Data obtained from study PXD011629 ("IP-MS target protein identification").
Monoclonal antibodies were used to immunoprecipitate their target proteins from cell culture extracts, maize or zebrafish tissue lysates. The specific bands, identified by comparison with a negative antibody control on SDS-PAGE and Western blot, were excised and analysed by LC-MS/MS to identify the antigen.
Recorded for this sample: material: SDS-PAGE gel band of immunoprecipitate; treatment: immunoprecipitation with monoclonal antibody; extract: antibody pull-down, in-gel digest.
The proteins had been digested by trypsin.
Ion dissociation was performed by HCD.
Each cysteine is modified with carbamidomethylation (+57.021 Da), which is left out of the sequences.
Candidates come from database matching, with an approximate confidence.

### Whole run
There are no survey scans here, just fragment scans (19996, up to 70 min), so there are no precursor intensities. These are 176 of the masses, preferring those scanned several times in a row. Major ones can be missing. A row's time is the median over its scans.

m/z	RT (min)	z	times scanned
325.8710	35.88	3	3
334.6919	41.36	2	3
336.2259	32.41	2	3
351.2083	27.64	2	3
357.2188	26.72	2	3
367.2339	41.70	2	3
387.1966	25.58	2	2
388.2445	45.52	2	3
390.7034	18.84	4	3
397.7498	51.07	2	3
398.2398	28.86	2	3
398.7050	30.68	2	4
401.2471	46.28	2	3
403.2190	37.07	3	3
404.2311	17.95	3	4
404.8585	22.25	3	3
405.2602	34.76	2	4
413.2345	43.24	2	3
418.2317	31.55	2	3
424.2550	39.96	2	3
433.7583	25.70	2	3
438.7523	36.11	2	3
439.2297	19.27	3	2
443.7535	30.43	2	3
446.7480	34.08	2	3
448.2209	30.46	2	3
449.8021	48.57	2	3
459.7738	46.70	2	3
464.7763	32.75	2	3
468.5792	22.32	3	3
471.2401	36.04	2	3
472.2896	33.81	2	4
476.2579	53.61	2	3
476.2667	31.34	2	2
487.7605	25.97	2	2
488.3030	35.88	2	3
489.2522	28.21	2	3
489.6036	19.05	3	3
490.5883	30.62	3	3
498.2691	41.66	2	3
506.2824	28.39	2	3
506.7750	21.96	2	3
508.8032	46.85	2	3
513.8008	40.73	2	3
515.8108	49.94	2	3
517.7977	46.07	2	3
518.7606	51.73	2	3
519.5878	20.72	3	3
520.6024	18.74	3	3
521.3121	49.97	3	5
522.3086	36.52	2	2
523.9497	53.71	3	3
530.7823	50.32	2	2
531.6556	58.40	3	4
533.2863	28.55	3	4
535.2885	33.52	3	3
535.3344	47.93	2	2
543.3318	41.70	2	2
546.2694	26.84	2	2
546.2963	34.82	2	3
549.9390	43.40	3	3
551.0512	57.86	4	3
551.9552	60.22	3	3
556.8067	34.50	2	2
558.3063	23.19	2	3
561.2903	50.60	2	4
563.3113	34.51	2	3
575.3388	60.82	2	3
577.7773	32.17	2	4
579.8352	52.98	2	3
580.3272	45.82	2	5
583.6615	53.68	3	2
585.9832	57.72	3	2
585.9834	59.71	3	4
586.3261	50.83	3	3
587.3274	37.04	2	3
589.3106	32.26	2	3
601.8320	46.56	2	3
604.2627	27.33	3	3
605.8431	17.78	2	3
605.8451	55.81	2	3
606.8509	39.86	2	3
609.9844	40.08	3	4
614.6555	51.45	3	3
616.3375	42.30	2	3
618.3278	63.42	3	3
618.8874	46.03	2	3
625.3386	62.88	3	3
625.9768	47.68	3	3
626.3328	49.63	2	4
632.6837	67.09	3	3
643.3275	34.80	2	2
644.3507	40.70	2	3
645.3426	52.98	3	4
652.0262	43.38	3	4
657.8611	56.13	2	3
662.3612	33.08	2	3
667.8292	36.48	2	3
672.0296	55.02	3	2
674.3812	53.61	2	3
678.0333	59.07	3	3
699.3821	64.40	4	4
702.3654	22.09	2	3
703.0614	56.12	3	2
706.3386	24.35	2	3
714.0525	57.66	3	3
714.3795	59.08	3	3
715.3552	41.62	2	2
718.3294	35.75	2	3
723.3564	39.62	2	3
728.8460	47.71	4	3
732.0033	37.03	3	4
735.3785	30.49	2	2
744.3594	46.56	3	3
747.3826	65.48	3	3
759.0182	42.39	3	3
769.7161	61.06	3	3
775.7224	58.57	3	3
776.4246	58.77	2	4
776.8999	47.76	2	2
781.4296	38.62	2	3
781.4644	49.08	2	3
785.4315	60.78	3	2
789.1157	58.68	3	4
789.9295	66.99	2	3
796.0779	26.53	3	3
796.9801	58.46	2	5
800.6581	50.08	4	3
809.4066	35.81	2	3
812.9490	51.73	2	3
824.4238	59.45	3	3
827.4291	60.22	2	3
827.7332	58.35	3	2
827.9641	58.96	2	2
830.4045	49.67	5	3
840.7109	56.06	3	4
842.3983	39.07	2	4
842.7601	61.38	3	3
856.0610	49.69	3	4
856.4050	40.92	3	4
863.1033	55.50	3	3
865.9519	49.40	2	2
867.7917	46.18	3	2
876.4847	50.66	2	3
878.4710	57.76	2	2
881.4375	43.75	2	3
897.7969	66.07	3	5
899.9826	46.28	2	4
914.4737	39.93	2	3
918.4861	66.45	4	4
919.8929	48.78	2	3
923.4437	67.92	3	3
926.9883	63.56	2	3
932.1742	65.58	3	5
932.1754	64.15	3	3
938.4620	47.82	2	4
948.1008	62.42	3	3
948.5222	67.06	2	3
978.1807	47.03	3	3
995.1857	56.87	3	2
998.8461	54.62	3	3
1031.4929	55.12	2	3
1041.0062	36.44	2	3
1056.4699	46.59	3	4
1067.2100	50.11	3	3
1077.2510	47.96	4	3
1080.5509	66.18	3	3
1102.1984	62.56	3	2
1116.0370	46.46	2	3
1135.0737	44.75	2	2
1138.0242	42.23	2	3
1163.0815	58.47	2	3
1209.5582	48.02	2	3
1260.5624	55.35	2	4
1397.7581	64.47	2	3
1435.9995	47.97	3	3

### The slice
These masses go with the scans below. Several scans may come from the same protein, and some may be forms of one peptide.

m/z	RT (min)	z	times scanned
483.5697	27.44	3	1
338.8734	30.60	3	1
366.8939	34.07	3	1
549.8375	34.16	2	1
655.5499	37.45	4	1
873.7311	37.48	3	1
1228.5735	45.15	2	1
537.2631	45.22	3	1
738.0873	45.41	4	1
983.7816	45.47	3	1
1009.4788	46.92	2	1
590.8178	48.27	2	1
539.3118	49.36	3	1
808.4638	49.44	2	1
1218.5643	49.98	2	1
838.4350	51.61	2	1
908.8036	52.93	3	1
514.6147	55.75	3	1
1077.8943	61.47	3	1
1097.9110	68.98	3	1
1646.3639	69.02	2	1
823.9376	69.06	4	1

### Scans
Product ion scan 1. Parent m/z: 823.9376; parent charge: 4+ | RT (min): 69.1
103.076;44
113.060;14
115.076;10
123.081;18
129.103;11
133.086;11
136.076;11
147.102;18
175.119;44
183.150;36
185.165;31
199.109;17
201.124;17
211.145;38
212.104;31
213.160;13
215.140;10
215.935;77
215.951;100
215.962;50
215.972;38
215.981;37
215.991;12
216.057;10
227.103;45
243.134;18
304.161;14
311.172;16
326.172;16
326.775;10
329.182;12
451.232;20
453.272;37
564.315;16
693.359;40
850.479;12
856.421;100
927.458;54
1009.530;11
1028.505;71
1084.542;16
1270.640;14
ID: AASVINQALSM[Oxidation]PEVSIAPLLELTAYEIFER selected as M+1
Est. probability: 90%
Source protein: Nucleolar complex protein 4 homolog (NOC4L, Q9BVI4, Homo sapiens)
Fragment matches:
175.119 → y(1)
304.161 → y(2)
451.232 → y(3)
564.315 → y(4)
693.359 → y(5)
856.421 → y(6)
927.458 → y(7)
1028.505 → y(8)
1270.640 → y(10)
329.182 → b(4)
212.104 → b(3)-H2O
311.172 → b(4)-H2O
850.479 → b(9)-H2O
1084.542 → b(11)-H2O
326.172 → internal PEV
453.272 → internal PLLE
136.076 → immonium Y

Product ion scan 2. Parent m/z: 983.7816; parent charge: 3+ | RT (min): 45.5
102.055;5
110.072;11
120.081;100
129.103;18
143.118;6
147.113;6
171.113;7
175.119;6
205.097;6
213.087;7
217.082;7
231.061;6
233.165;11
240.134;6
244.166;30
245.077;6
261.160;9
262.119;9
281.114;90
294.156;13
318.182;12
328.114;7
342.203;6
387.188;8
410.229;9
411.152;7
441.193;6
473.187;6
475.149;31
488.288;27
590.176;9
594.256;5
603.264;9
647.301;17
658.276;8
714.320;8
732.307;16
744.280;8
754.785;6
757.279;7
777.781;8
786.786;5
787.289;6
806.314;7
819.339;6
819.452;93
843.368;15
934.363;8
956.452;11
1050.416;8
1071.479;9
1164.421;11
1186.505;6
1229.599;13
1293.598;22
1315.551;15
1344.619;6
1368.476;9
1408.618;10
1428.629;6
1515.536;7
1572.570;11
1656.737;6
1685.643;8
ID: VGHM[Oxidation]SSVELDDELLDPDM[Oxidation]DPPHPFPK
Est. probability: 99%
Source protein: H(+)/Cl(-) exchange transporter 7 (CLCN7, P51798, Homo sapiens)
Fragment matches:
147.113 → y(1)
244.166 → y(2)
488.288 → y(4)
819.452 → y(7)
410.229 → y(7)++
1293.598 → y(11)
647.301 → y(11)++
1408.618 → y(12)
294.156 → b(3)
441.193 → b(4)
714.320 → b(7)
843.368 → b(8)
956.452 → b(9)
1071.479 → b(10)
1186.505 → b(11)
1315.551 → b(12)
658.276 → b(12)++
1428.629 → b(13)
1656.737 → b(15)
1229.599 → y(11)-CH4SO
1344.619 → y(12)-CH4SO
129.103 → a(2)
213.087 → internal DP
217.082 → internal DE-CO
231.061 → internal DD
245.077 → internal DE
328.114 → internal DPD
342.203 → internal VEL
473.187 → internal ELDD
475.149 → internal DPDM[Oxidation]
102.055 → immonium E
110.072 → immonium H
120.081 → immonium F

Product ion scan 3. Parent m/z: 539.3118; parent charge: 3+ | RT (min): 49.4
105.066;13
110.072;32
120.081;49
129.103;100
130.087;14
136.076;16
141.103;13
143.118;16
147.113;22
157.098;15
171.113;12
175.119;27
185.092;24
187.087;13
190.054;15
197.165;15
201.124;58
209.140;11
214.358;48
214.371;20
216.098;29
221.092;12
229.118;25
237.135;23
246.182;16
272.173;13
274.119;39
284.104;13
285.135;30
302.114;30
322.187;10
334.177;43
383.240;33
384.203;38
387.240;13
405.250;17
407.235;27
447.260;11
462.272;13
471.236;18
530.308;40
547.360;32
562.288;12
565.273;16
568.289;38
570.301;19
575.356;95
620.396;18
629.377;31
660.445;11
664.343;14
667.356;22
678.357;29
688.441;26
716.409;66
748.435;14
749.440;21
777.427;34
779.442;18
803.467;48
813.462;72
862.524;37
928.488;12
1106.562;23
ID: KLYGLLDPSVFHVK
Est. probability: 99%
Source protein: Nucleolar complex protein 4 homolog (NOC4L, Q9BVI4, Homo sapiens)
Fragment matches:
147.113 → y(1)
246.182 → y(2)
383.240 → y(3)
530.308 → y(4)
629.377 → y(5)
716.409 → y(6)
813.462 → y(7)
407.235 → y(7)++
928.488 → y(8)
405.250 → b(3)
462.272 → b(4)
575.356 → b(5)
688.441 → b(6)
803.467 → b(7)
129.103 → y(1)-H2O
130.087 → y(1)-NH3
387.240 → b(3)-H2O
547.360 → a(5)
660.445 → a(6)
334.177 → internal LYG
384.203 → internal VFH
447.260 → internal LYGL
471.236 → internal SVFH
568.289 → internal PSVFH
667.356 → internal PSVFHV
110.072 → immonium H
120.081 → immonium F
136.076 → immonium Y

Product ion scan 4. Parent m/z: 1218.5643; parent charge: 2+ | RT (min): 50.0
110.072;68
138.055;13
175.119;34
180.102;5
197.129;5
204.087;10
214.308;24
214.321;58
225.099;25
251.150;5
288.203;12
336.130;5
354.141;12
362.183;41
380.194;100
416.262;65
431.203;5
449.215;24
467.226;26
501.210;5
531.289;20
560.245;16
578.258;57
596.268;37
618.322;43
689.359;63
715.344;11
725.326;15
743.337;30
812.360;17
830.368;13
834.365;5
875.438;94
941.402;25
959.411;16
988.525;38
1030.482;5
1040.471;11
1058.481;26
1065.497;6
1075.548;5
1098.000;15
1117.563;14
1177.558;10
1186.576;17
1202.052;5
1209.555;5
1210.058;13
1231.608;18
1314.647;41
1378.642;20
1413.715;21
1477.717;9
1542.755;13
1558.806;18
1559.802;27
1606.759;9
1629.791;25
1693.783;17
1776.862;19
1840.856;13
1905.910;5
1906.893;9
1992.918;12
ID: ELHSEFSEVM[Oxidation]NEIWASDQIR
Est. probability: 99%
Source protein: Trifunctional enzyme subunit alpha, mitochondrial (HADHA, P40939, Homo sapiens)
Fragment matches:
175.119 → y(1)
288.203 → y(2)
416.262 → y(3)
531.289 → y(4)
618.322 → y(5)
689.359 → y(6)
875.438 → y(7)
988.525 → y(8)
1117.563 → y(9)
1231.608 → y(10)
1378.642 → y(11)
1477.717 → y(12)
1606.759 → y(13)
1693.783 → y(14)
1840.856 → y(15)
380.194 → b(3)
467.226 → b(4)
596.268 → b(5)
743.337 → b(6)
830.368 → b(7)
959.411 → b(8)
1058.481 → b(9)
1314.647 → y(11)-CH4SO
1413.715 → y(12)-CH4SO
1542.755 → y(13)-CH4SO
1629.791 → y(14)-CH4SO
1776.862 → y(15)-CH4SO
1905.910 → y(16)-CH4SO
362.183 → b(3)-H2O
449.215 → b(4)-H2O
578.258 → b(5)-H2O
725.326 → b(6)-H2O
812.360 → b(7)-H2O
941.402 → b(8)-H2O
1040.471 → b(9)-H2O
715.344 → a(6)
1030.482 → a(9)
1209.555 → prec-H2O++
1210.058 → prec-NH3++
225.099 → internal HS
251.150 → internal LH
336.130 → internal HSE-H2O
354.141 → internal HSE
501.210 → internal HSEF
110.072 → immonium H

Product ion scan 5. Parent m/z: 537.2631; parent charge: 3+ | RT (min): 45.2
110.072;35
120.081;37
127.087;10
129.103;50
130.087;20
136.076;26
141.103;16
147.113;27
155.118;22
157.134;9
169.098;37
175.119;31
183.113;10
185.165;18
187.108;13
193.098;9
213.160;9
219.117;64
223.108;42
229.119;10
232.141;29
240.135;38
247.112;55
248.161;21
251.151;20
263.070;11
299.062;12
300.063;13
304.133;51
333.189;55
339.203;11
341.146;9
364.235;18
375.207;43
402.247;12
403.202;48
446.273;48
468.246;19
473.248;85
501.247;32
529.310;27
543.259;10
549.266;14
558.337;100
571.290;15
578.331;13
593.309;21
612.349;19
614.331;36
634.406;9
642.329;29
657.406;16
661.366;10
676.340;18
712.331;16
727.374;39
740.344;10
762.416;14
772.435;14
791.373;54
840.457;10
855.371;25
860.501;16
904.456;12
ID: M[Oxidation]VGVPAALDMM[Dioxidation]LTGR
Est. probability: 55%
Alternatives: M[Oxidation]VGVPAALDM[Dioxidation]MLTGR - 35%
Source protein: Trifunctional enzyme subunit alpha, mitochondrial (HADHA, P40939, Homo sapiens)
Fragment matches, taking the likeliest candidate:
175.119 → y(1)
232.141 → y(2)
333.189 → y(3)
446.273 → y(4)
740.344 → y(6)
855.371 → y(7)
247.112 → b(2)
304.133 → b(3)
403.202 → b(4)
571.290 → b(6)
642.329 → b(7)
183.113 → b(2)-CH4SO
240.135 → b(3)-CH4SO
339.203 → b(4)-CH4SO
578.331 → b(7)-CH4SO
219.117 → a(2)
375.207 → a(4)
614.331 → a(7)
468.246 → internal PAALD

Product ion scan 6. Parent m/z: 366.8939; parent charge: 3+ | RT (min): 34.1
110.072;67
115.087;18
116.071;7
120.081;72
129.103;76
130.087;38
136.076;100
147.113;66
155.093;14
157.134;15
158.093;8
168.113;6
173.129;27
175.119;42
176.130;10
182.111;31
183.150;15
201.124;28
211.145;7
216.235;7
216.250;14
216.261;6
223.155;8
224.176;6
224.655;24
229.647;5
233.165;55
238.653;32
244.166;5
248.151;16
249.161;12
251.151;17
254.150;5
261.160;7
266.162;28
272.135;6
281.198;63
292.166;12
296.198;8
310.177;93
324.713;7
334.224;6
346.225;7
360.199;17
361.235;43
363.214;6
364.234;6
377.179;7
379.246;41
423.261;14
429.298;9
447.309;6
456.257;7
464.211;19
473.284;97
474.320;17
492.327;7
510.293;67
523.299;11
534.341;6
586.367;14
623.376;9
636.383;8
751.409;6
ID: HKLPLSLYK
Est. probability: 99%
Source protein: Nucleolar complex protein 4 homolog (NOC4L, Q9BVI4, Homo sapiens)
Fragment matches:
147.113 → y(1)
310.177 → y(2)
423.261 → y(3)
510.293 → y(4)
623.376 → y(5)
266.162 → b(2)
379.246 → b(3)
238.653 → b(4)++
129.103 → y(1)-H2O
130.087 → y(1)-NH3
292.166 → y(2)-H2O
248.151 → b(2)-H2O
361.235 → b(3)-H2O
229.647 → b(4)-H2O++
173.129 → internal LS-CO
183.150 → internal LP-CO
201.124 → internal LS
211.145 → internal LP
110.072 → immonium H
136.076 → immonium Y
Likely also present: HLLIGVSSDR/3 at m/z 366.21, with y(1) 175.119, b(2) 251.151, b(3) 364.234, y(3) 377.179, y(4) 464.211, b(5) 534.341

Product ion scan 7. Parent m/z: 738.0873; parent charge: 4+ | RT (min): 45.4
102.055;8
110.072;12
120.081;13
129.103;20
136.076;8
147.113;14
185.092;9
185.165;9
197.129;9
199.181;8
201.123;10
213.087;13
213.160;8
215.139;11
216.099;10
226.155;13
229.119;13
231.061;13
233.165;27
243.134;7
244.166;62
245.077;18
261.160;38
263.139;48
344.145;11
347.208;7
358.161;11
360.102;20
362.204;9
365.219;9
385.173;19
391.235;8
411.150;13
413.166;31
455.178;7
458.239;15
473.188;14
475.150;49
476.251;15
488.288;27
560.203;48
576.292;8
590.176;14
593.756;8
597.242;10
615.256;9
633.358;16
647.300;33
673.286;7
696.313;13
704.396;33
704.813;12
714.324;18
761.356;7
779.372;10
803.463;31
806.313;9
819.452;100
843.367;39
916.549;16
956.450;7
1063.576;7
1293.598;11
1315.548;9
The same neutral mass as scan 2, in a different charge state and at about the same time. Shared peaks include scan 2's b(9), b(12), y(1), y(2), y(4), y(7), y(11) and y(11)++.
ID: VGHM[Oxidation]SSVELDDELLDPDM[Oxidation]DPPHPFPK
Est. probability: 99%
Source protein: H(+)/Cl(-) exchange transporter 7 (CLCN7, P51798, Homo sapiens)
Fragment matches:
147.113 → y(1)
244.166 → y(2)
391.235 → y(3)
488.288 → y(4)
819.452 → y(7)
1293.598 → y(11)
647.300 → y(11)++
704.813 → y(12)++
761.356 → y(13)++
615.256 → b(6)
714.324 → b(7)
843.367 → b(8)
956.450 → b(9)
593.756 → b(11)++
1315.548 → b(12)
226.155 → y(2)-H2O
597.242 → b(6)-H2O
696.313 → b(7)-H2O
779.372 → b(8)-CH4SO
129.103 → a(2)
344.145 → internal LDD
358.161 → internal ELD
360.102 → internal DDE
473.188 → internal ELDD
475.150 → internal DPDM[Oxidation]
576.292 → internal PPHPF
102.055 → immonium E
110.072 → immonium H
120.081 → immonium F

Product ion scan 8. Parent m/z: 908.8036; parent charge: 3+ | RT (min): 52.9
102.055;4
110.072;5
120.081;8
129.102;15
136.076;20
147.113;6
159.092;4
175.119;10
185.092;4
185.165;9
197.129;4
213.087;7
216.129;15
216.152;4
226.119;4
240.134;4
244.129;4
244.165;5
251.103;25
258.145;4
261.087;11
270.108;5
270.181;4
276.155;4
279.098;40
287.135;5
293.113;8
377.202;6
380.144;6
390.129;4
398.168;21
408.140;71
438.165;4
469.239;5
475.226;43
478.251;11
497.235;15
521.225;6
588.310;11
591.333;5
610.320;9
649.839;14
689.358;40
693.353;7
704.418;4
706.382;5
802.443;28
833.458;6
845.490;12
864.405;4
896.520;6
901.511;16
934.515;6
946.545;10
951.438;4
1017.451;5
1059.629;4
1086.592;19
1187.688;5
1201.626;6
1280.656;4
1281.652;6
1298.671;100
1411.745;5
ID: VIGM[Oxidation]HYFSPVDKM[Oxidation]QLLEIITTEK
Est. probability: 99%
Source protein: Trifunctional enzyme subunit alpha, mitochondrial (HADHA, P40939, Homo sapiens)
Fragment matches:
147.113 → y(1)
276.155 → y(2)
377.202 → y(3)
478.251 → y(4)
591.333 → y(5)
704.418 → y(6)
833.458 → y(7)
946.545 → y(8)
1059.629 → y(9)
1187.688 → y(10)
270.181 → b(3)
864.405 → b(7)
951.438 → b(8)
129.102 → y(1)-H2O
258.145 → y(2)-H2O
185.165 → a(2)
102.055 → immonium E
110.072 → immonium H
120.081 → immonium F
136.076 → immonium Y

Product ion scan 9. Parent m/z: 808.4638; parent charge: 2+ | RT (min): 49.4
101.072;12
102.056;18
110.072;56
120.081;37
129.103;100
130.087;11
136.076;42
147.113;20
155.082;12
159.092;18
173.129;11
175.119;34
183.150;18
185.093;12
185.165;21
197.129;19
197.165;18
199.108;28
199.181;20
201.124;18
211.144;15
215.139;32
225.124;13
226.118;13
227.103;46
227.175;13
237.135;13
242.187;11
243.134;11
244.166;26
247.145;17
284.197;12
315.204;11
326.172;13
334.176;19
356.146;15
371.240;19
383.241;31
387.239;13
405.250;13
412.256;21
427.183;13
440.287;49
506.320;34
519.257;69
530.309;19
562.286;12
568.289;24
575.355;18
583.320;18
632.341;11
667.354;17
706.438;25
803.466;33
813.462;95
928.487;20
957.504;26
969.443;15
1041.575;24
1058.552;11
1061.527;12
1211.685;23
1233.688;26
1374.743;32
Same neutral mass as scan 3, in a different charge state and at about the same time. The peaks in common include scan 3's b(3), b(5), b(7), y(1), y(3), y(4), y(7) and y(8).
ID: KLYGLLDPSVFHVK
Est. probability: 99%
Source protein: Nucleolar complex protein 4 homolog (NOC4L, Q9BVI4, Homo sapiens)
Fragment matches:
147.113 → y(1)
383.241 → y(3)
530.309 → y(4)
813.462 → y(7)
928.487 → y(8)
1041.575 → y(9)
1211.685 → y(11)
1374.743 → y(12)
242.187 → b(2)
405.250 → b(3)
575.355 → b(5)
803.466 → b(7)
1233.688 → b(11)
129.103 → y(1)-H2O
130.087 → y(1)-NH3
387.239 → b(3)-H2O
284.197 → internal GLL
326.172 → internal LDP
334.176 → internal LYG
568.289 → internal PSVFH
667.354 → internal PSVFHV
110.072 → immonium H
120.081 → immonium F
136.076 → immonium Y

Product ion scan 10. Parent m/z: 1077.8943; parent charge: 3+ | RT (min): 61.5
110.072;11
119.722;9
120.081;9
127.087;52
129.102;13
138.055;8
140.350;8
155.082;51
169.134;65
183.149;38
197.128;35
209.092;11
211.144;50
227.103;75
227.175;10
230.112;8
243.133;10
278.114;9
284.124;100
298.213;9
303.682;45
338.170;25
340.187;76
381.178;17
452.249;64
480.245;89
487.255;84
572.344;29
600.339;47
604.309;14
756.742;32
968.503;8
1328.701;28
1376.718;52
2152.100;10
ID: GPEPVPLEFIPAQGLLGRPGELCAQHFTLS selected as M+1
Est. probability: 60%
Alternatives: anything else - 40%
Source protein: Nucleolar complex protein 4 homolog (NOC4L, Q9BVI4, Homo sapiens), if the peptide is right
Fragment matches:
604.309 → y(5)
2152.100 → y(20)
155.082 → b(2)
284.124 → b(3)
381.178 → b(4)
480.245 → b(5)
127.087 → a(2)
452.249 → a(5)
340.187 → internal PLE
487.255 → internal PLEF
600.339 → internal PLEFI
110.072 → immonium H
120.081 → immonium F

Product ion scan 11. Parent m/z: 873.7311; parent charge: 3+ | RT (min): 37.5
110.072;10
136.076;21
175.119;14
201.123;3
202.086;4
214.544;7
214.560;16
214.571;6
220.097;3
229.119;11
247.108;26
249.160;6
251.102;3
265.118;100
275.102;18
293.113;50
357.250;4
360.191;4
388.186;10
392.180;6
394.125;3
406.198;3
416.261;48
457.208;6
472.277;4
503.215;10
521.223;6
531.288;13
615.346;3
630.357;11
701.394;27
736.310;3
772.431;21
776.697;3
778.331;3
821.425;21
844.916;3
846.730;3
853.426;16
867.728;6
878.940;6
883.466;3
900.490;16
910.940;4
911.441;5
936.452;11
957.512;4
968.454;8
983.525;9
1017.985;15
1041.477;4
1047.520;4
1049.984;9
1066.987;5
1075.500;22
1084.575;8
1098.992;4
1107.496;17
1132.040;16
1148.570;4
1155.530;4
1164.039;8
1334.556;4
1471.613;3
ID: EYLDYDDTRYHTM[Oxidation]QAAVDAVAR
Est. probability: 99%
Source protein: Nucleolar complex protein 4 homolog (NOC4L, Q9BVI4, Homo sapiens)
Fragment matches:
175.119 → y(1)
416.261 → y(4)
531.288 → y(5)
630.357 → y(6)
701.394 → y(7)
772.431 → y(8)
900.490 → y(9)
1047.520 → y(10)
1148.570 → y(11)
853.426 → y(15)++
910.940 → y(16)++
968.454 → y(17)++
1049.984 → y(18)++
1107.496 → y(19)++
1164.039 → y(20)++
293.113 → b(2)
406.198 → b(3)
521.223 → b(4)
1334.556 → b(10)
1471.613 → b(11)
736.310 → b(11)++
883.466 → y(9)-NH3
983.525 → y(10)-CH4SO
1084.575 → y(11)-CH4SO
821.425 → y(15)-CH4SO++
844.916 → y(15)-NH3++
878.940 → y(16)-CH4SO++
936.452 → y(17)-CH4SO++
1017.985 → y(18)-CH4SO++
1041.477 → y(18)-NH3++
1075.500 → y(19)-CH4SO++
1098.992 → y(19)-NH3++
1132.040 → y(20)-CH4SO++
1155.530 → y(20)-NH3++
275.102 → b(2)-H2O
388.186 → b(3)-H2O
503.215 → b(4)-H2O
265.118 → a(2)
867.728 → prec-H2O+++
201.123 → internal LD-CO
229.119 → internal LD
392.180 → internal YLD
394.125 → internal DYD
110.072 → immonium H
136.076 → immonium Y
911.441 → y(16)++ 13C

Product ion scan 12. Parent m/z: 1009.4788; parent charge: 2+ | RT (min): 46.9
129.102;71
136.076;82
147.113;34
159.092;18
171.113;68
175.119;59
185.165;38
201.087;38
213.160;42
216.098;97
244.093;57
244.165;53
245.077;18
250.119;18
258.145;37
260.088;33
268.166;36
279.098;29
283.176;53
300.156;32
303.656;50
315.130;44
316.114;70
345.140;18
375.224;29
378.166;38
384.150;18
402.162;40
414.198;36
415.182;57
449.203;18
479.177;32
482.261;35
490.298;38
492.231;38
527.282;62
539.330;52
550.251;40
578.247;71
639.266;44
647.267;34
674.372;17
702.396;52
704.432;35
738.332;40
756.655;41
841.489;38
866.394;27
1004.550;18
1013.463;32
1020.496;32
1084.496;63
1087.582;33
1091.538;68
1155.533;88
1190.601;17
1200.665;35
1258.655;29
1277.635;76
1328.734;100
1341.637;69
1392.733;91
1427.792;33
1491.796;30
ID: VAEDYVSVAAFQVM[Oxidation]TEDK
Est. probability: 99%
Source protein: Ras-related protein Rab-24 (RAB24, Q969Q5, Homo sapiens)
Fragment matches:
147.113 → y(1)
492.231 → y(4)
639.266 → y(5)
738.332 → y(6)
866.394 → y(7)
1013.463 → y(8)
1084.496 → y(9)
1155.533 → y(10)
1341.637 → y(12)
171.113 → b(2)
300.156 → b(3)
415.182 → b(4)
578.247 → b(5)
129.102 → y(1)-H2O
1020.496 → y(9)-CH4SO
1091.538 → y(10)-CH4SO
1190.601 → y(11)-CH4SO
1277.635 → y(12)-CH4SO
550.251 → a(5)
258.145 → internal SVA
316.114 → internal AED
378.166 → internal DYV
479.177 → internal AEDY
136.076 → immonium Y
Likely also present: SGDAAIVDM[Oxidation]VPGKPM[Oxidation]CVESFSDYPPLGR/3 at m/z 1009.80, with y(1) 175.119, b(3) 260.088, b(5) 402.162, y(5) 539.330, y(6) 702.396

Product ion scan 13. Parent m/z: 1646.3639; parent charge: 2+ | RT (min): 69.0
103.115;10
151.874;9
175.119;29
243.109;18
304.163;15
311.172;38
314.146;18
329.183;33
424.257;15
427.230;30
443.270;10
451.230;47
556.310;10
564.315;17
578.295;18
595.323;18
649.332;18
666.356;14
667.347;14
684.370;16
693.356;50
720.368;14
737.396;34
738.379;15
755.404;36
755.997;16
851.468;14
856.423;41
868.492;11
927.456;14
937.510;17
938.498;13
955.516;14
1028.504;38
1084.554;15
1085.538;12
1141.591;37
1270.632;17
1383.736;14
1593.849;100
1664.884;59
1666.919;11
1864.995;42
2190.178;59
ID: AASVINQALSM[Oxidation]PEVSIAPLLELTAYEIFER
Est. probability: 99%
Source protein: Nucleolar complex protein 4 homolog (NOC4L, Q9BVI4, Homo sapiens)
Fragment matches:
175.119 → y(1)
304.163 → y(2)
451.230 → y(3)
564.315 → y(4)
693.356 → y(5)
856.423 → y(6)
927.456 → y(7)
1028.504 → y(8)
1141.591 → y(9)
1270.632 → y(10)
1383.736 → y(11)
1593.849 → y(13)
1664.884 → y(14)
1864.995 → y(16)
2190.178 → y(19)
329.183 → b(4)
556.310 → b(6)
684.370 → b(7)
755.404 → b(8)
868.492 → b(9)
955.516 → b(10)
311.172 → b(4)-H2O
424.257 → b(5)-H2O
666.356 → b(7)-H2O
667.347 → b(7)-NH3
737.396 → b(8)-H2O
738.379 → b(8)-NH3
851.468 → b(9)-NH3
937.510 → b(10)-H2O
938.498 → b(10)-NH3
1084.554 → b(11)-H2O
1085.538 → b(11)-NH3
243.109 → internal NQ
314.146 → internal NQA
427.230 → internal INQA

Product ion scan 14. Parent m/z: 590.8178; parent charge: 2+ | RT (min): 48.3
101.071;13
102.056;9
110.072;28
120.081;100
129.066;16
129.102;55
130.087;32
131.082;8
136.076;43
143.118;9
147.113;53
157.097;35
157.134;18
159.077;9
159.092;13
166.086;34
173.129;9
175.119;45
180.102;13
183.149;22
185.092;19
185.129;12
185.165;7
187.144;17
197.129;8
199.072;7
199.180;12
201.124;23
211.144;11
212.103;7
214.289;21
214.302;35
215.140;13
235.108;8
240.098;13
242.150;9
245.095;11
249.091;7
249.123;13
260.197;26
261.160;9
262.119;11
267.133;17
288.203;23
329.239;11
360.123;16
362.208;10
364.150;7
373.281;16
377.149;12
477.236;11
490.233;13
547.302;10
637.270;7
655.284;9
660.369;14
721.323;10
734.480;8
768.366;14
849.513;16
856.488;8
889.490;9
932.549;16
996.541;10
ID: SPM[Oxidation]DTFLLIK
Est. probability: 99%
Source protein: Leukocyte immunoglobulin-like receptor subfamily B member 4 (LILRB4, Q8NHJ6, Homo sapiens)
Fragment matches:
147.113 → y(1)
260.197 → y(2)
373.281 → y(3)
734.480 → y(6)
849.513 → y(7)
996.541 → y(8)
547.302 → y(9)++
185.092 → b(2)
129.102 → y(1)-H2O
130.087 → y(1)-NH3
932.549 → y(8)-CH4SO
157.097 → a(2)
360.123 → internal PM[Oxidation]D
362.208 → internal TFL
364.150 → internal DTF
477.236 → internal DTFL
721.323 → internal PM[Oxidation]DTFL
120.081 → immonium F

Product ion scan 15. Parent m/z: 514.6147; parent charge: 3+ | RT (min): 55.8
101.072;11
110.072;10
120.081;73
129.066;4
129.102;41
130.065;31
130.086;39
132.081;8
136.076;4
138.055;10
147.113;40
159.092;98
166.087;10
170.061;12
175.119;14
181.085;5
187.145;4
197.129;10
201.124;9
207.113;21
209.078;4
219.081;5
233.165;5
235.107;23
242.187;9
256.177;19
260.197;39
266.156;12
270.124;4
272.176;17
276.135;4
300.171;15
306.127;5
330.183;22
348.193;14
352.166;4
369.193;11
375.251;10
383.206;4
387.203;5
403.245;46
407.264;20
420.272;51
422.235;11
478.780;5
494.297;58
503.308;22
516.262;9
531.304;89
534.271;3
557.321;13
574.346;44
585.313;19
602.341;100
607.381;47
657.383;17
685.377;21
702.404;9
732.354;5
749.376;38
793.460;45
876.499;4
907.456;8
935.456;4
ID: RVFQAM[Oxidation]WLSFLK
Est. probability: 99%
Source protein: Nucleolar complex protein 4 homolog (NOC4L, Q9BVI4, Homo sapiens)
Fragment matches:
147.113 → y(1)
260.197 → y(2)
407.264 → y(3)
494.297 → y(4)
607.381 → y(5)
793.460 → y(6)
256.177 → b(2)
403.245 → b(3)
531.304 → b(4)
266.156 → b(4)++
602.341 → b(5)
749.376 → b(6)
935.456 → b(7)
129.102 → y(1)-H2O
130.086 → y(1)-NH3
242.187 → y(2)-H2O
876.499 → y(7)-CH4SO
120.081 → b(2)-NH3++
585.313 → b(5)-NH3
685.377 → b(6)-CH4SO
732.354 → b(6)-NH3
516.262 → b(8)-NH3++
375.251 → a(3)
503.308 → a(4)
574.346 → a(5)
907.456 → a(7)
201.124 → internal LS
207.113 → internal SF-CO
219.081 → internal AM[Oxidation]
235.107 → internal SF
272.176 → internal WL-CO
276.135 → internal FQ
300.171 → internal WL
330.183 → internal LSF-H2O
348.193 → internal LSF
369.193 → internal WLS-H2O
387.203 → internal WLS
534.271 → internal WLSF
101.072 → immonium Q
159.092 → immonium W

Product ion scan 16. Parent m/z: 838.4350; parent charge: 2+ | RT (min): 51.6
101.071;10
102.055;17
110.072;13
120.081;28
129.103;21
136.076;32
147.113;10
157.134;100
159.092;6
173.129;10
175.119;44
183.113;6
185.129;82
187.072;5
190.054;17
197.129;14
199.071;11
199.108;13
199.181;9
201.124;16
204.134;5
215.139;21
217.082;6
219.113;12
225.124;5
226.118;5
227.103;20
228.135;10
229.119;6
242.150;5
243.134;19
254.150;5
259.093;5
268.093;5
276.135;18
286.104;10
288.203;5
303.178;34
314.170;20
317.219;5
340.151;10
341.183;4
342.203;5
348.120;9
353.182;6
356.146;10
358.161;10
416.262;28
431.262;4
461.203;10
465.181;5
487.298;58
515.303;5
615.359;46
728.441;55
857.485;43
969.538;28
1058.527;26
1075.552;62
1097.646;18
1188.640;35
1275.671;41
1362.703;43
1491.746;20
ID: ALESSLW[Dioxidation]ELQALQR
Est. probability: 90%
Source protein: Nucleolar complex protein 4 homolog (NOC4L, Q9BVI4, Homo sapiens)
Fragment matches:
175.119 → y(1)
303.178 → y(2)
416.262 → y(3)
487.298 → y(4)
615.359 → y(5)
728.441 → y(6)
857.485 → y(7)
1075.552 → y(8)
1188.640 → y(9)
1275.671 → y(10)
1362.703 → y(11)
1491.746 → y(12)
185.129 → b(2)
314.170 → b(3)
1058.527 → y(8)-NH3
157.134 → a(2)
173.129 → internal SL-CO
183.113 → internal SL-H2O
199.071 → internal ES-H2O
201.124 → internal SL
215.139 → internal LE-CO
217.082 → internal ES
225.124 → internal LE-H2O
242.150 → internal LQ
243.134 → internal LE
348.120 → internal W[Dioxidation]E
461.203 → internal LW[Dioxidation]E
101.071 → immonium Q
102.055 → immonium E
159.092 → immonium W

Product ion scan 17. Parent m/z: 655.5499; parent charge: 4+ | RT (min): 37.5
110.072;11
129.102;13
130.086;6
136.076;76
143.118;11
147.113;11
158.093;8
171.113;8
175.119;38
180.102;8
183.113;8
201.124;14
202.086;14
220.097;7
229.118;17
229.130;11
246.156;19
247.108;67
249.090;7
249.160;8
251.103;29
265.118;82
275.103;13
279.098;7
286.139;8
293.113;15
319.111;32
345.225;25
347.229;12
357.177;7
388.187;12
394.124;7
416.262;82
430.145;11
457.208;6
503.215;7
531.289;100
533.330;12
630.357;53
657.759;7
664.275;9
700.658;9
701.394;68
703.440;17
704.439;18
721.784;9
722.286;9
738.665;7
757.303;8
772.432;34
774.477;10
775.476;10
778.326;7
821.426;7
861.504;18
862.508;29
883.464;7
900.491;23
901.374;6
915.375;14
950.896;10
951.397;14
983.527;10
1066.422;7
The same neutral mass as scan 11, at another charge and at about the same time. The peaks in common include that scan's b(2), y(1), y(4), y(5), y(6), y(7), y(8) and y(9).
ID: EYLDYDDTRYHTM[Oxidation]QAAVDAVAR
Est. probability: 99%
Source protein: Nucleolar complex protein 4 homolog (NOC4L, Q9BVI4, Homo sapiens)
Fragment matches:
175.119 → y(1)
246.156 → y(2)
345.225 → y(3)
416.262 → y(4)
531.289 → y(5)
630.357 → y(6)
701.394 → y(7)
772.432 → y(8)
900.491 → y(9)
738.665 → y(19)+++
293.113 → b(2)
158.093 → y(1)-NH3
229.130 → y(2)-NH3
883.464 → y(9)-NH3
983.527 → y(10)-CH4SO
275.103 → b(2)-H2O
388.187 → b(3)-H2O
503.215 → b(4)-H2O
778.326 → b(12)-NH3++
915.375 → b(14)-H2O++
950.896 → b(15)-H2O++
265.118 → a(2)
143.118 → internal AV-CO
171.113 → internal AV
201.124 → internal LD-CO
229.118 → internal LD
249.090 → internal TM[Oxidation]
251.103 → internal DY-CO
279.098 → internal DY
286.139 → internal AVD
357.177 → internal AAVD
394.124 → internal DYD
110.072 → immonium H
136.076 → immonium Y
951.397 → b(15)-H2O++ 13C

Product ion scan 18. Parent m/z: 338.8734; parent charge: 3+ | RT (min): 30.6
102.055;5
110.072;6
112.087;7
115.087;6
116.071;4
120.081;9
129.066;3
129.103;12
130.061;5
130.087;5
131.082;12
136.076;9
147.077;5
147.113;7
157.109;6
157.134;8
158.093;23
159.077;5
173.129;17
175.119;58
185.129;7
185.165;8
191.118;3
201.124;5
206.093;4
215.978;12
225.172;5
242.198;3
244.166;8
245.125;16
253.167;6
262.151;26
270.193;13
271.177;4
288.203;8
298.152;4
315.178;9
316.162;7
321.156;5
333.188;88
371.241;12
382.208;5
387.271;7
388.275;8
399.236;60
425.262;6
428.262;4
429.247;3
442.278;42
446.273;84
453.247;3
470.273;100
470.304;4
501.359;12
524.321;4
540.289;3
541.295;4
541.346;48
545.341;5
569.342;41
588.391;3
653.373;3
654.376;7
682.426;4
ID: RLEAVLASR
Est. probability: 99%
Source protein: Nucleolar complex protein 4 homolog (NOC4L, Q9BVI4, Homo sapiens)
Fragment matches:
175.119 → y(1)
262.151 → y(2)
333.188 → y(3)
446.273 → y(4)
545.341 → y(5)
270.193 → b(2)
399.236 → b(3)
470.273 → b(4)
569.342 → b(5)
682.426 → b(6)
157.109 → y(1)-H2O
158.093 → y(1)-NH3
245.125 → y(2)-NH3
315.178 → y(3)-H2O
316.162 → y(3)-NH3
428.262 → y(4)-H2O
429.247 → y(4)-NH3
253.167 → b(2)-NH3
382.208 → b(3)-NH3
191.118 → b(3)-H2O++
453.247 → b(4)-NH3
242.198 → a(2)
371.241 → a(3)
442.278 → a(4)
541.346 → a(5)
131.082 → internal AS-CO
157.134 → internal LA-CO
159.077 → internal AS
185.129 → internal LA
102.055 → immonium E
112.087 → immonium R-NH3

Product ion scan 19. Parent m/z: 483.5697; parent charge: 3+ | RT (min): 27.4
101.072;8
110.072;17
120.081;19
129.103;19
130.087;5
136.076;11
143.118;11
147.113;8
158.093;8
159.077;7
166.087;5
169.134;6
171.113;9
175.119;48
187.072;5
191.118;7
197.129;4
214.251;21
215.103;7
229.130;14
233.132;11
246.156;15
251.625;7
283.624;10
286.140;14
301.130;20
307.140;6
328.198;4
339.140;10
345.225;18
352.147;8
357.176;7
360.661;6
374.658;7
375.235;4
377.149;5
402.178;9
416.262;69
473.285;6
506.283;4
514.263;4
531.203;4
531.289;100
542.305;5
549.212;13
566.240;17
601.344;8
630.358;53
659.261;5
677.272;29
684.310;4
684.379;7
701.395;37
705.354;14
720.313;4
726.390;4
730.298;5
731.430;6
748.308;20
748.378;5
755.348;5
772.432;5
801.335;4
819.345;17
Relative to scan 17, this peptide measures about 1170.48 Da lighter. The peaks in common include that scan's y(1), y(2), y(3), y(4), y(5), y(6), y(7) and y(8).
ID: YHTM[Oxidation]QAAVDAVAR
Est. probability: 98%
Source protein: Nucleolar complex protein 4 homolog (NOC4L, Q9BVI4, Homo sapiens)
Fragment matches:
175.119 → y(1)
246.156 → y(2)
345.225 → y(3)
416.262 → y(4)
531.289 → y(5)
630.358 → y(6)
701.395 → y(7)
772.432 → y(8)
301.130 → b(2)
402.178 → b(3)
549.212 → b(4)
677.272 → b(5)
339.140 → b(5)++
748.308 → b(6)
374.658 → b(6)++
819.345 → b(7)
158.093 → y(1)-NH3
229.130 → y(2)-NH3
328.198 → y(3)-NH3
514.263 → y(5)-NH3
531.203 → b(4)-H2O
659.261 → b(5)-H2O
684.310 → b(6)-CH4SO
730.298 → b(6)-H2O
755.348 → b(7)-CH4SO
801.335 → b(7)-H2O
720.313 → a(6)
143.118 → internal AV-CO
159.077 → internal DA-CO
171.113 → internal AV
187.072 → internal DA
215.103 → internal VD
286.140 → internal AVD
357.176 → internal AAVD
377.149 → internal TM[Oxidation]Q
101.072 → immonium Q
110.072 → immonium H
136.076 → immonium Y

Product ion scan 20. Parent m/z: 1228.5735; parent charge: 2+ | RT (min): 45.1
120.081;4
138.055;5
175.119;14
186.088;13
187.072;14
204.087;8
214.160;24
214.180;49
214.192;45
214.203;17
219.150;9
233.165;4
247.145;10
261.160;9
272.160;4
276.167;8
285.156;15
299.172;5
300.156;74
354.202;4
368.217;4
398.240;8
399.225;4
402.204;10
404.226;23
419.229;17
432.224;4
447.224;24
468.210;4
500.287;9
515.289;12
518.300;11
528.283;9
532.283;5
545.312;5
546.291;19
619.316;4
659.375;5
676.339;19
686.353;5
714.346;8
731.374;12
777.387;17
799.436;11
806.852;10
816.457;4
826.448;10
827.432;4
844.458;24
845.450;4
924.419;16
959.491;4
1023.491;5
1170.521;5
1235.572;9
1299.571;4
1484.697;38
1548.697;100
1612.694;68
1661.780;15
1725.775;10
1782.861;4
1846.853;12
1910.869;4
ID: GELFVGQLPSEEM[Oxidation]VM[Oxidation]TGSQGATR
Est. probability: 99%
Source protein: Nucleolar complex protein 4 homolog (NOC4L, Q9BVI4, Homo sapiens)
Fragment matches:
175.119 → y(1)
276.167 → y(2)
404.226 → y(4)
532.283 → y(5)
619.316 → y(6)
676.339 → y(7)
777.387 → y(8)
924.419 → y(9)
1023.491 → y(10)
1170.521 → y(11)
1299.571 → y(12)
1612.694 → y(15)
806.852 → y(15)++
1725.775 → y(16)
1910.869 → y(18)
187.072 → b(2)
300.156 → b(3)
447.224 → b(4)
546.291 → b(5)
731.374 → b(7)
844.458 → b(8)
959.491 → y(10)-CH4SO
1235.572 → y(12)-CH4SO
1548.697 → y(15)-CH4SO
1661.780 → y(16)-CH4SO
1846.853 → y(18)-CH4SO
528.283 → b(5)-H2O
714.346 → b(7)-NH3
826.448 → b(8)-H2O
827.432 → b(8)-NH3
272.160 → a(3)
419.229 → a(4)
518.300 → a(5)
816.457 → a(8)
186.088 → internal GQ
219.150 → internal FV-CO
233.165 → internal LF-CO
247.145 → internal FV
261.160 → internal LF
285.156 → internal VGQ
299.172 → internal GQL
398.240 → internal VGQL
432.224 → internal FVGQ
120.081 → immonium F

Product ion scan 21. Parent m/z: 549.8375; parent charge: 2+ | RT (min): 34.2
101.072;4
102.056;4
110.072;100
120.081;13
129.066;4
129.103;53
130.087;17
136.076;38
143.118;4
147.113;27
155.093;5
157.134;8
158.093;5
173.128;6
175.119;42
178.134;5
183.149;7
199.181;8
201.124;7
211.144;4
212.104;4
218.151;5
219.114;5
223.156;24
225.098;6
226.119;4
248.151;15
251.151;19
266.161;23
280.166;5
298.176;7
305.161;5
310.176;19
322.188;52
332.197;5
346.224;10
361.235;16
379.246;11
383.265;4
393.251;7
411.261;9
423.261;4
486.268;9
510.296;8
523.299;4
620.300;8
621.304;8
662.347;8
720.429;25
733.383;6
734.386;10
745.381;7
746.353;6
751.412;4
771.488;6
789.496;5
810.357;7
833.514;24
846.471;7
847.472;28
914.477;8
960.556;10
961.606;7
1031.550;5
Same neutral mass as scan 6, in a different charge state and at about the same time. The peaks in common include scan 6's b(2), b(3), y(1), y(2), y(3) and y(4).
ID: HKLPLSLYK
Est. probability: 99%
Source protein: Nucleolar complex protein 4 homolog (NOC4L, Q9BVI4, Homo sapiens)
Fragment matches:
147.113 → y(1)
310.176 → y(2)
423.261 → y(3)
510.296 → y(4)
720.429 → y(6)
833.514 → y(7)
961.606 → y(8)
266.161 → b(2)
379.246 → b(3)
789.496 → b(7)
129.103 → y(1)-H2O
130.087 → y(1)-NH3
248.151 → b(2)-H2O
361.235 → b(3)-H2O
771.488 → b(7)-H2O
173.128 → internal LS-CO
183.149 → internal LP-CO
201.124 → internal LS
211.144 → internal LP
280.166 → internal PLS-H2O
298.176 → internal PLS
411.261 → internal LPLS
110.072 → immonium H
136.076 → immonium Y

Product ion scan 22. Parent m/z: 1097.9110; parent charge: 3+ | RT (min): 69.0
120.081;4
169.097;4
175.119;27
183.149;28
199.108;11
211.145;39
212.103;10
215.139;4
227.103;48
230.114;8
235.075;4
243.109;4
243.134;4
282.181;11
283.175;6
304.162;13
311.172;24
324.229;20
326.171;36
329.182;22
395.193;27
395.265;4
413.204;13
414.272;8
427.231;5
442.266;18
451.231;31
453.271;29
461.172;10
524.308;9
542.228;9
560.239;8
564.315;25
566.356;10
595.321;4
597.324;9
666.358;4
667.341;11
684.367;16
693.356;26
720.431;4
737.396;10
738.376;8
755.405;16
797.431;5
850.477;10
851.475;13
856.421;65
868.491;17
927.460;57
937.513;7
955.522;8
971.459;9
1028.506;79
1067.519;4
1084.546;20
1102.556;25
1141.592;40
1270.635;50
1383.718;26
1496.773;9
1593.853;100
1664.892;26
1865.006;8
The same neutral mass as scan 13, at another charge and at about the same time. The peaks in common include scan 13's y(7), y(8), y(9), y(10), y(11), y(13), y(14) and y(16).
ID: AASVINQALSM[Oxidation]PEVSIAPLLELTAYEIFER
Est. probability: 99%
Source protein: Nucleolar complex protein 4 homolog (NOC4L, Q9BVI4, Homo sapiens)
Fragment matches:
175.119 → y(1)
304.162 → y(2)
451.231 → y(3)
564.315 → y(4)
693.356 → y(5)
856.421 → y(6)
927.460 → y(7)
1028.506 → y(8)
1141.592 → y(9)
1270.635 → y(10)
1383.718 → y(11)
1593.853 → y(13)
797.431 → y(13)++
1664.892 → y(14)
1865.006 → y(16)
230.114 → b(3)
329.182 → b(4)
442.266 → b(5)
684.367 → b(7)
755.405 → b(8)
868.491 → b(9)
955.522 → b(10)
1102.556 → b(11)
212.103 → b(3)-H2O
311.172 → b(4)-H2O
666.358 → b(7)-H2O
667.341 → b(7)-NH3
737.396 → b(8)-H2O
738.376 → b(8)-NH3
850.477 → b(9)-H2O
937.513 → b(10)-H2O
1084.546 → b(11)-H2O
414.272 → a(5)
169.097 → internal AP
183.149 → internal PL-CO
199.108 → internal PE-CO
211.145 → internal PL
215.139 → internal LT
227.103 → internal PE
235.075 → internal SM[Oxidation]
243.109 → internal NQ
243.134 → internal LE
282.181 → internal IAP
324.229 → internal PLL
326.171 → internal PEV
395.265 → internal IAPL
413.204 → internal PEVS
427.231 → internal INQA
453.271 → internal PLLE
461.172 → internal SM[Oxidation]PE
566.356 → internal PLLEL
597.324 → internal PEVSIA
120.081 → immonium F

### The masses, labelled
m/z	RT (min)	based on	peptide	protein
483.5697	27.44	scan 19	YHTM[Oxidation]QAAVDAVAR	NOC4L
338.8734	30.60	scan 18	RLEAVLASR	NOC4L
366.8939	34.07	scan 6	HKLPLSLYK	NOC4L
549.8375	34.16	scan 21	HKLPLSLYK	NOC4L
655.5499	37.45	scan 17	EYLDYDDTRYHTM[Oxidation]QAAVDAVAR	NOC4L
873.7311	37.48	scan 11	EYLDYDDTRYHTM[Oxidation]QAAVDAVAR	NOC4L
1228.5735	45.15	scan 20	GELFVGQLPSEEM[Oxidation]VM[Oxidation]TGSQGATR	NOC4L
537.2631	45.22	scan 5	M[Oxidation]VGVPAALDMM[Dioxidation]LTGR (site uncertain)	HADHA
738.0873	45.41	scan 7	VGHM[Oxidation]SSVELDDELLDPDM[Oxidation]DPPHPFPK	CLCN7
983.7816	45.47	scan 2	VGHM[Oxidation]SSVELDDELLDPDM[Oxidation]DPPHPFPK	CLCN7
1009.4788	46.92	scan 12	VAEDYVSVAAFQVM[Oxidation]TEDK	RAB24
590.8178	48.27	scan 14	SPM[Oxidation]DTFLLIK	LILRB4
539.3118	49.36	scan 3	KLYGLLDPSVFHVK	NOC4L
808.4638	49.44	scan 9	KLYGLLDPSVFHVK	NOC4L
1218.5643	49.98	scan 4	ELHSEFSEVM[Oxidation]NEIWASDQIR	HADHA
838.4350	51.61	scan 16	ALESSLW[Dioxidation]ELQALQR	NOC4L
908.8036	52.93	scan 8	VIGM[Oxidation]HYFSPVDKM[Oxidation]QLLEIITTEK	HADHA
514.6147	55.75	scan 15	RVFQAM[Oxidation]WLSFLK	NOC4L
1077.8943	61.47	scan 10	GPEPVPLEFIPAQGLLGRPGELCAQHFTLS selected as M+1 (uncertain)	NOC4L, if the peptide is right
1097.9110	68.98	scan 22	AASVINQALSM[Oxidation]PEVSIAPLLELTAYEIFER	NOC4L
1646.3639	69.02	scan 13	AASVINQALSM[Oxidation]PEVSIAPLLELTAYEIFER	NOC4L
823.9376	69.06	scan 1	AASVINQALSM[Oxidation]PEVSIAPLLELTAYEIFER selected as M+1	NOC4L

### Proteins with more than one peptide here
- Scans 1, 3, 6, 9, 11, 13, 15, 16, 17, 18, 19, 20, 21 and 22: 9 peptides of Nucleolar complex protein 4 homolog (NOC4L, Q9BVI4, Homo sapiens). These scans cover residues 17-25, 64-86, 173-194, 250-270, 329-342, 430-443 and 452-481 of its 516 residues. Scan 10 may belong here too.
- Scans 4, 5 and 8: 3 peptides of Trifunctional enzyme subunit alpha, mitochondrial (HADHA, P40939, Homo sapiens). These scans cover residues 67-86, 191-205 and 494-516 of its 763 residues.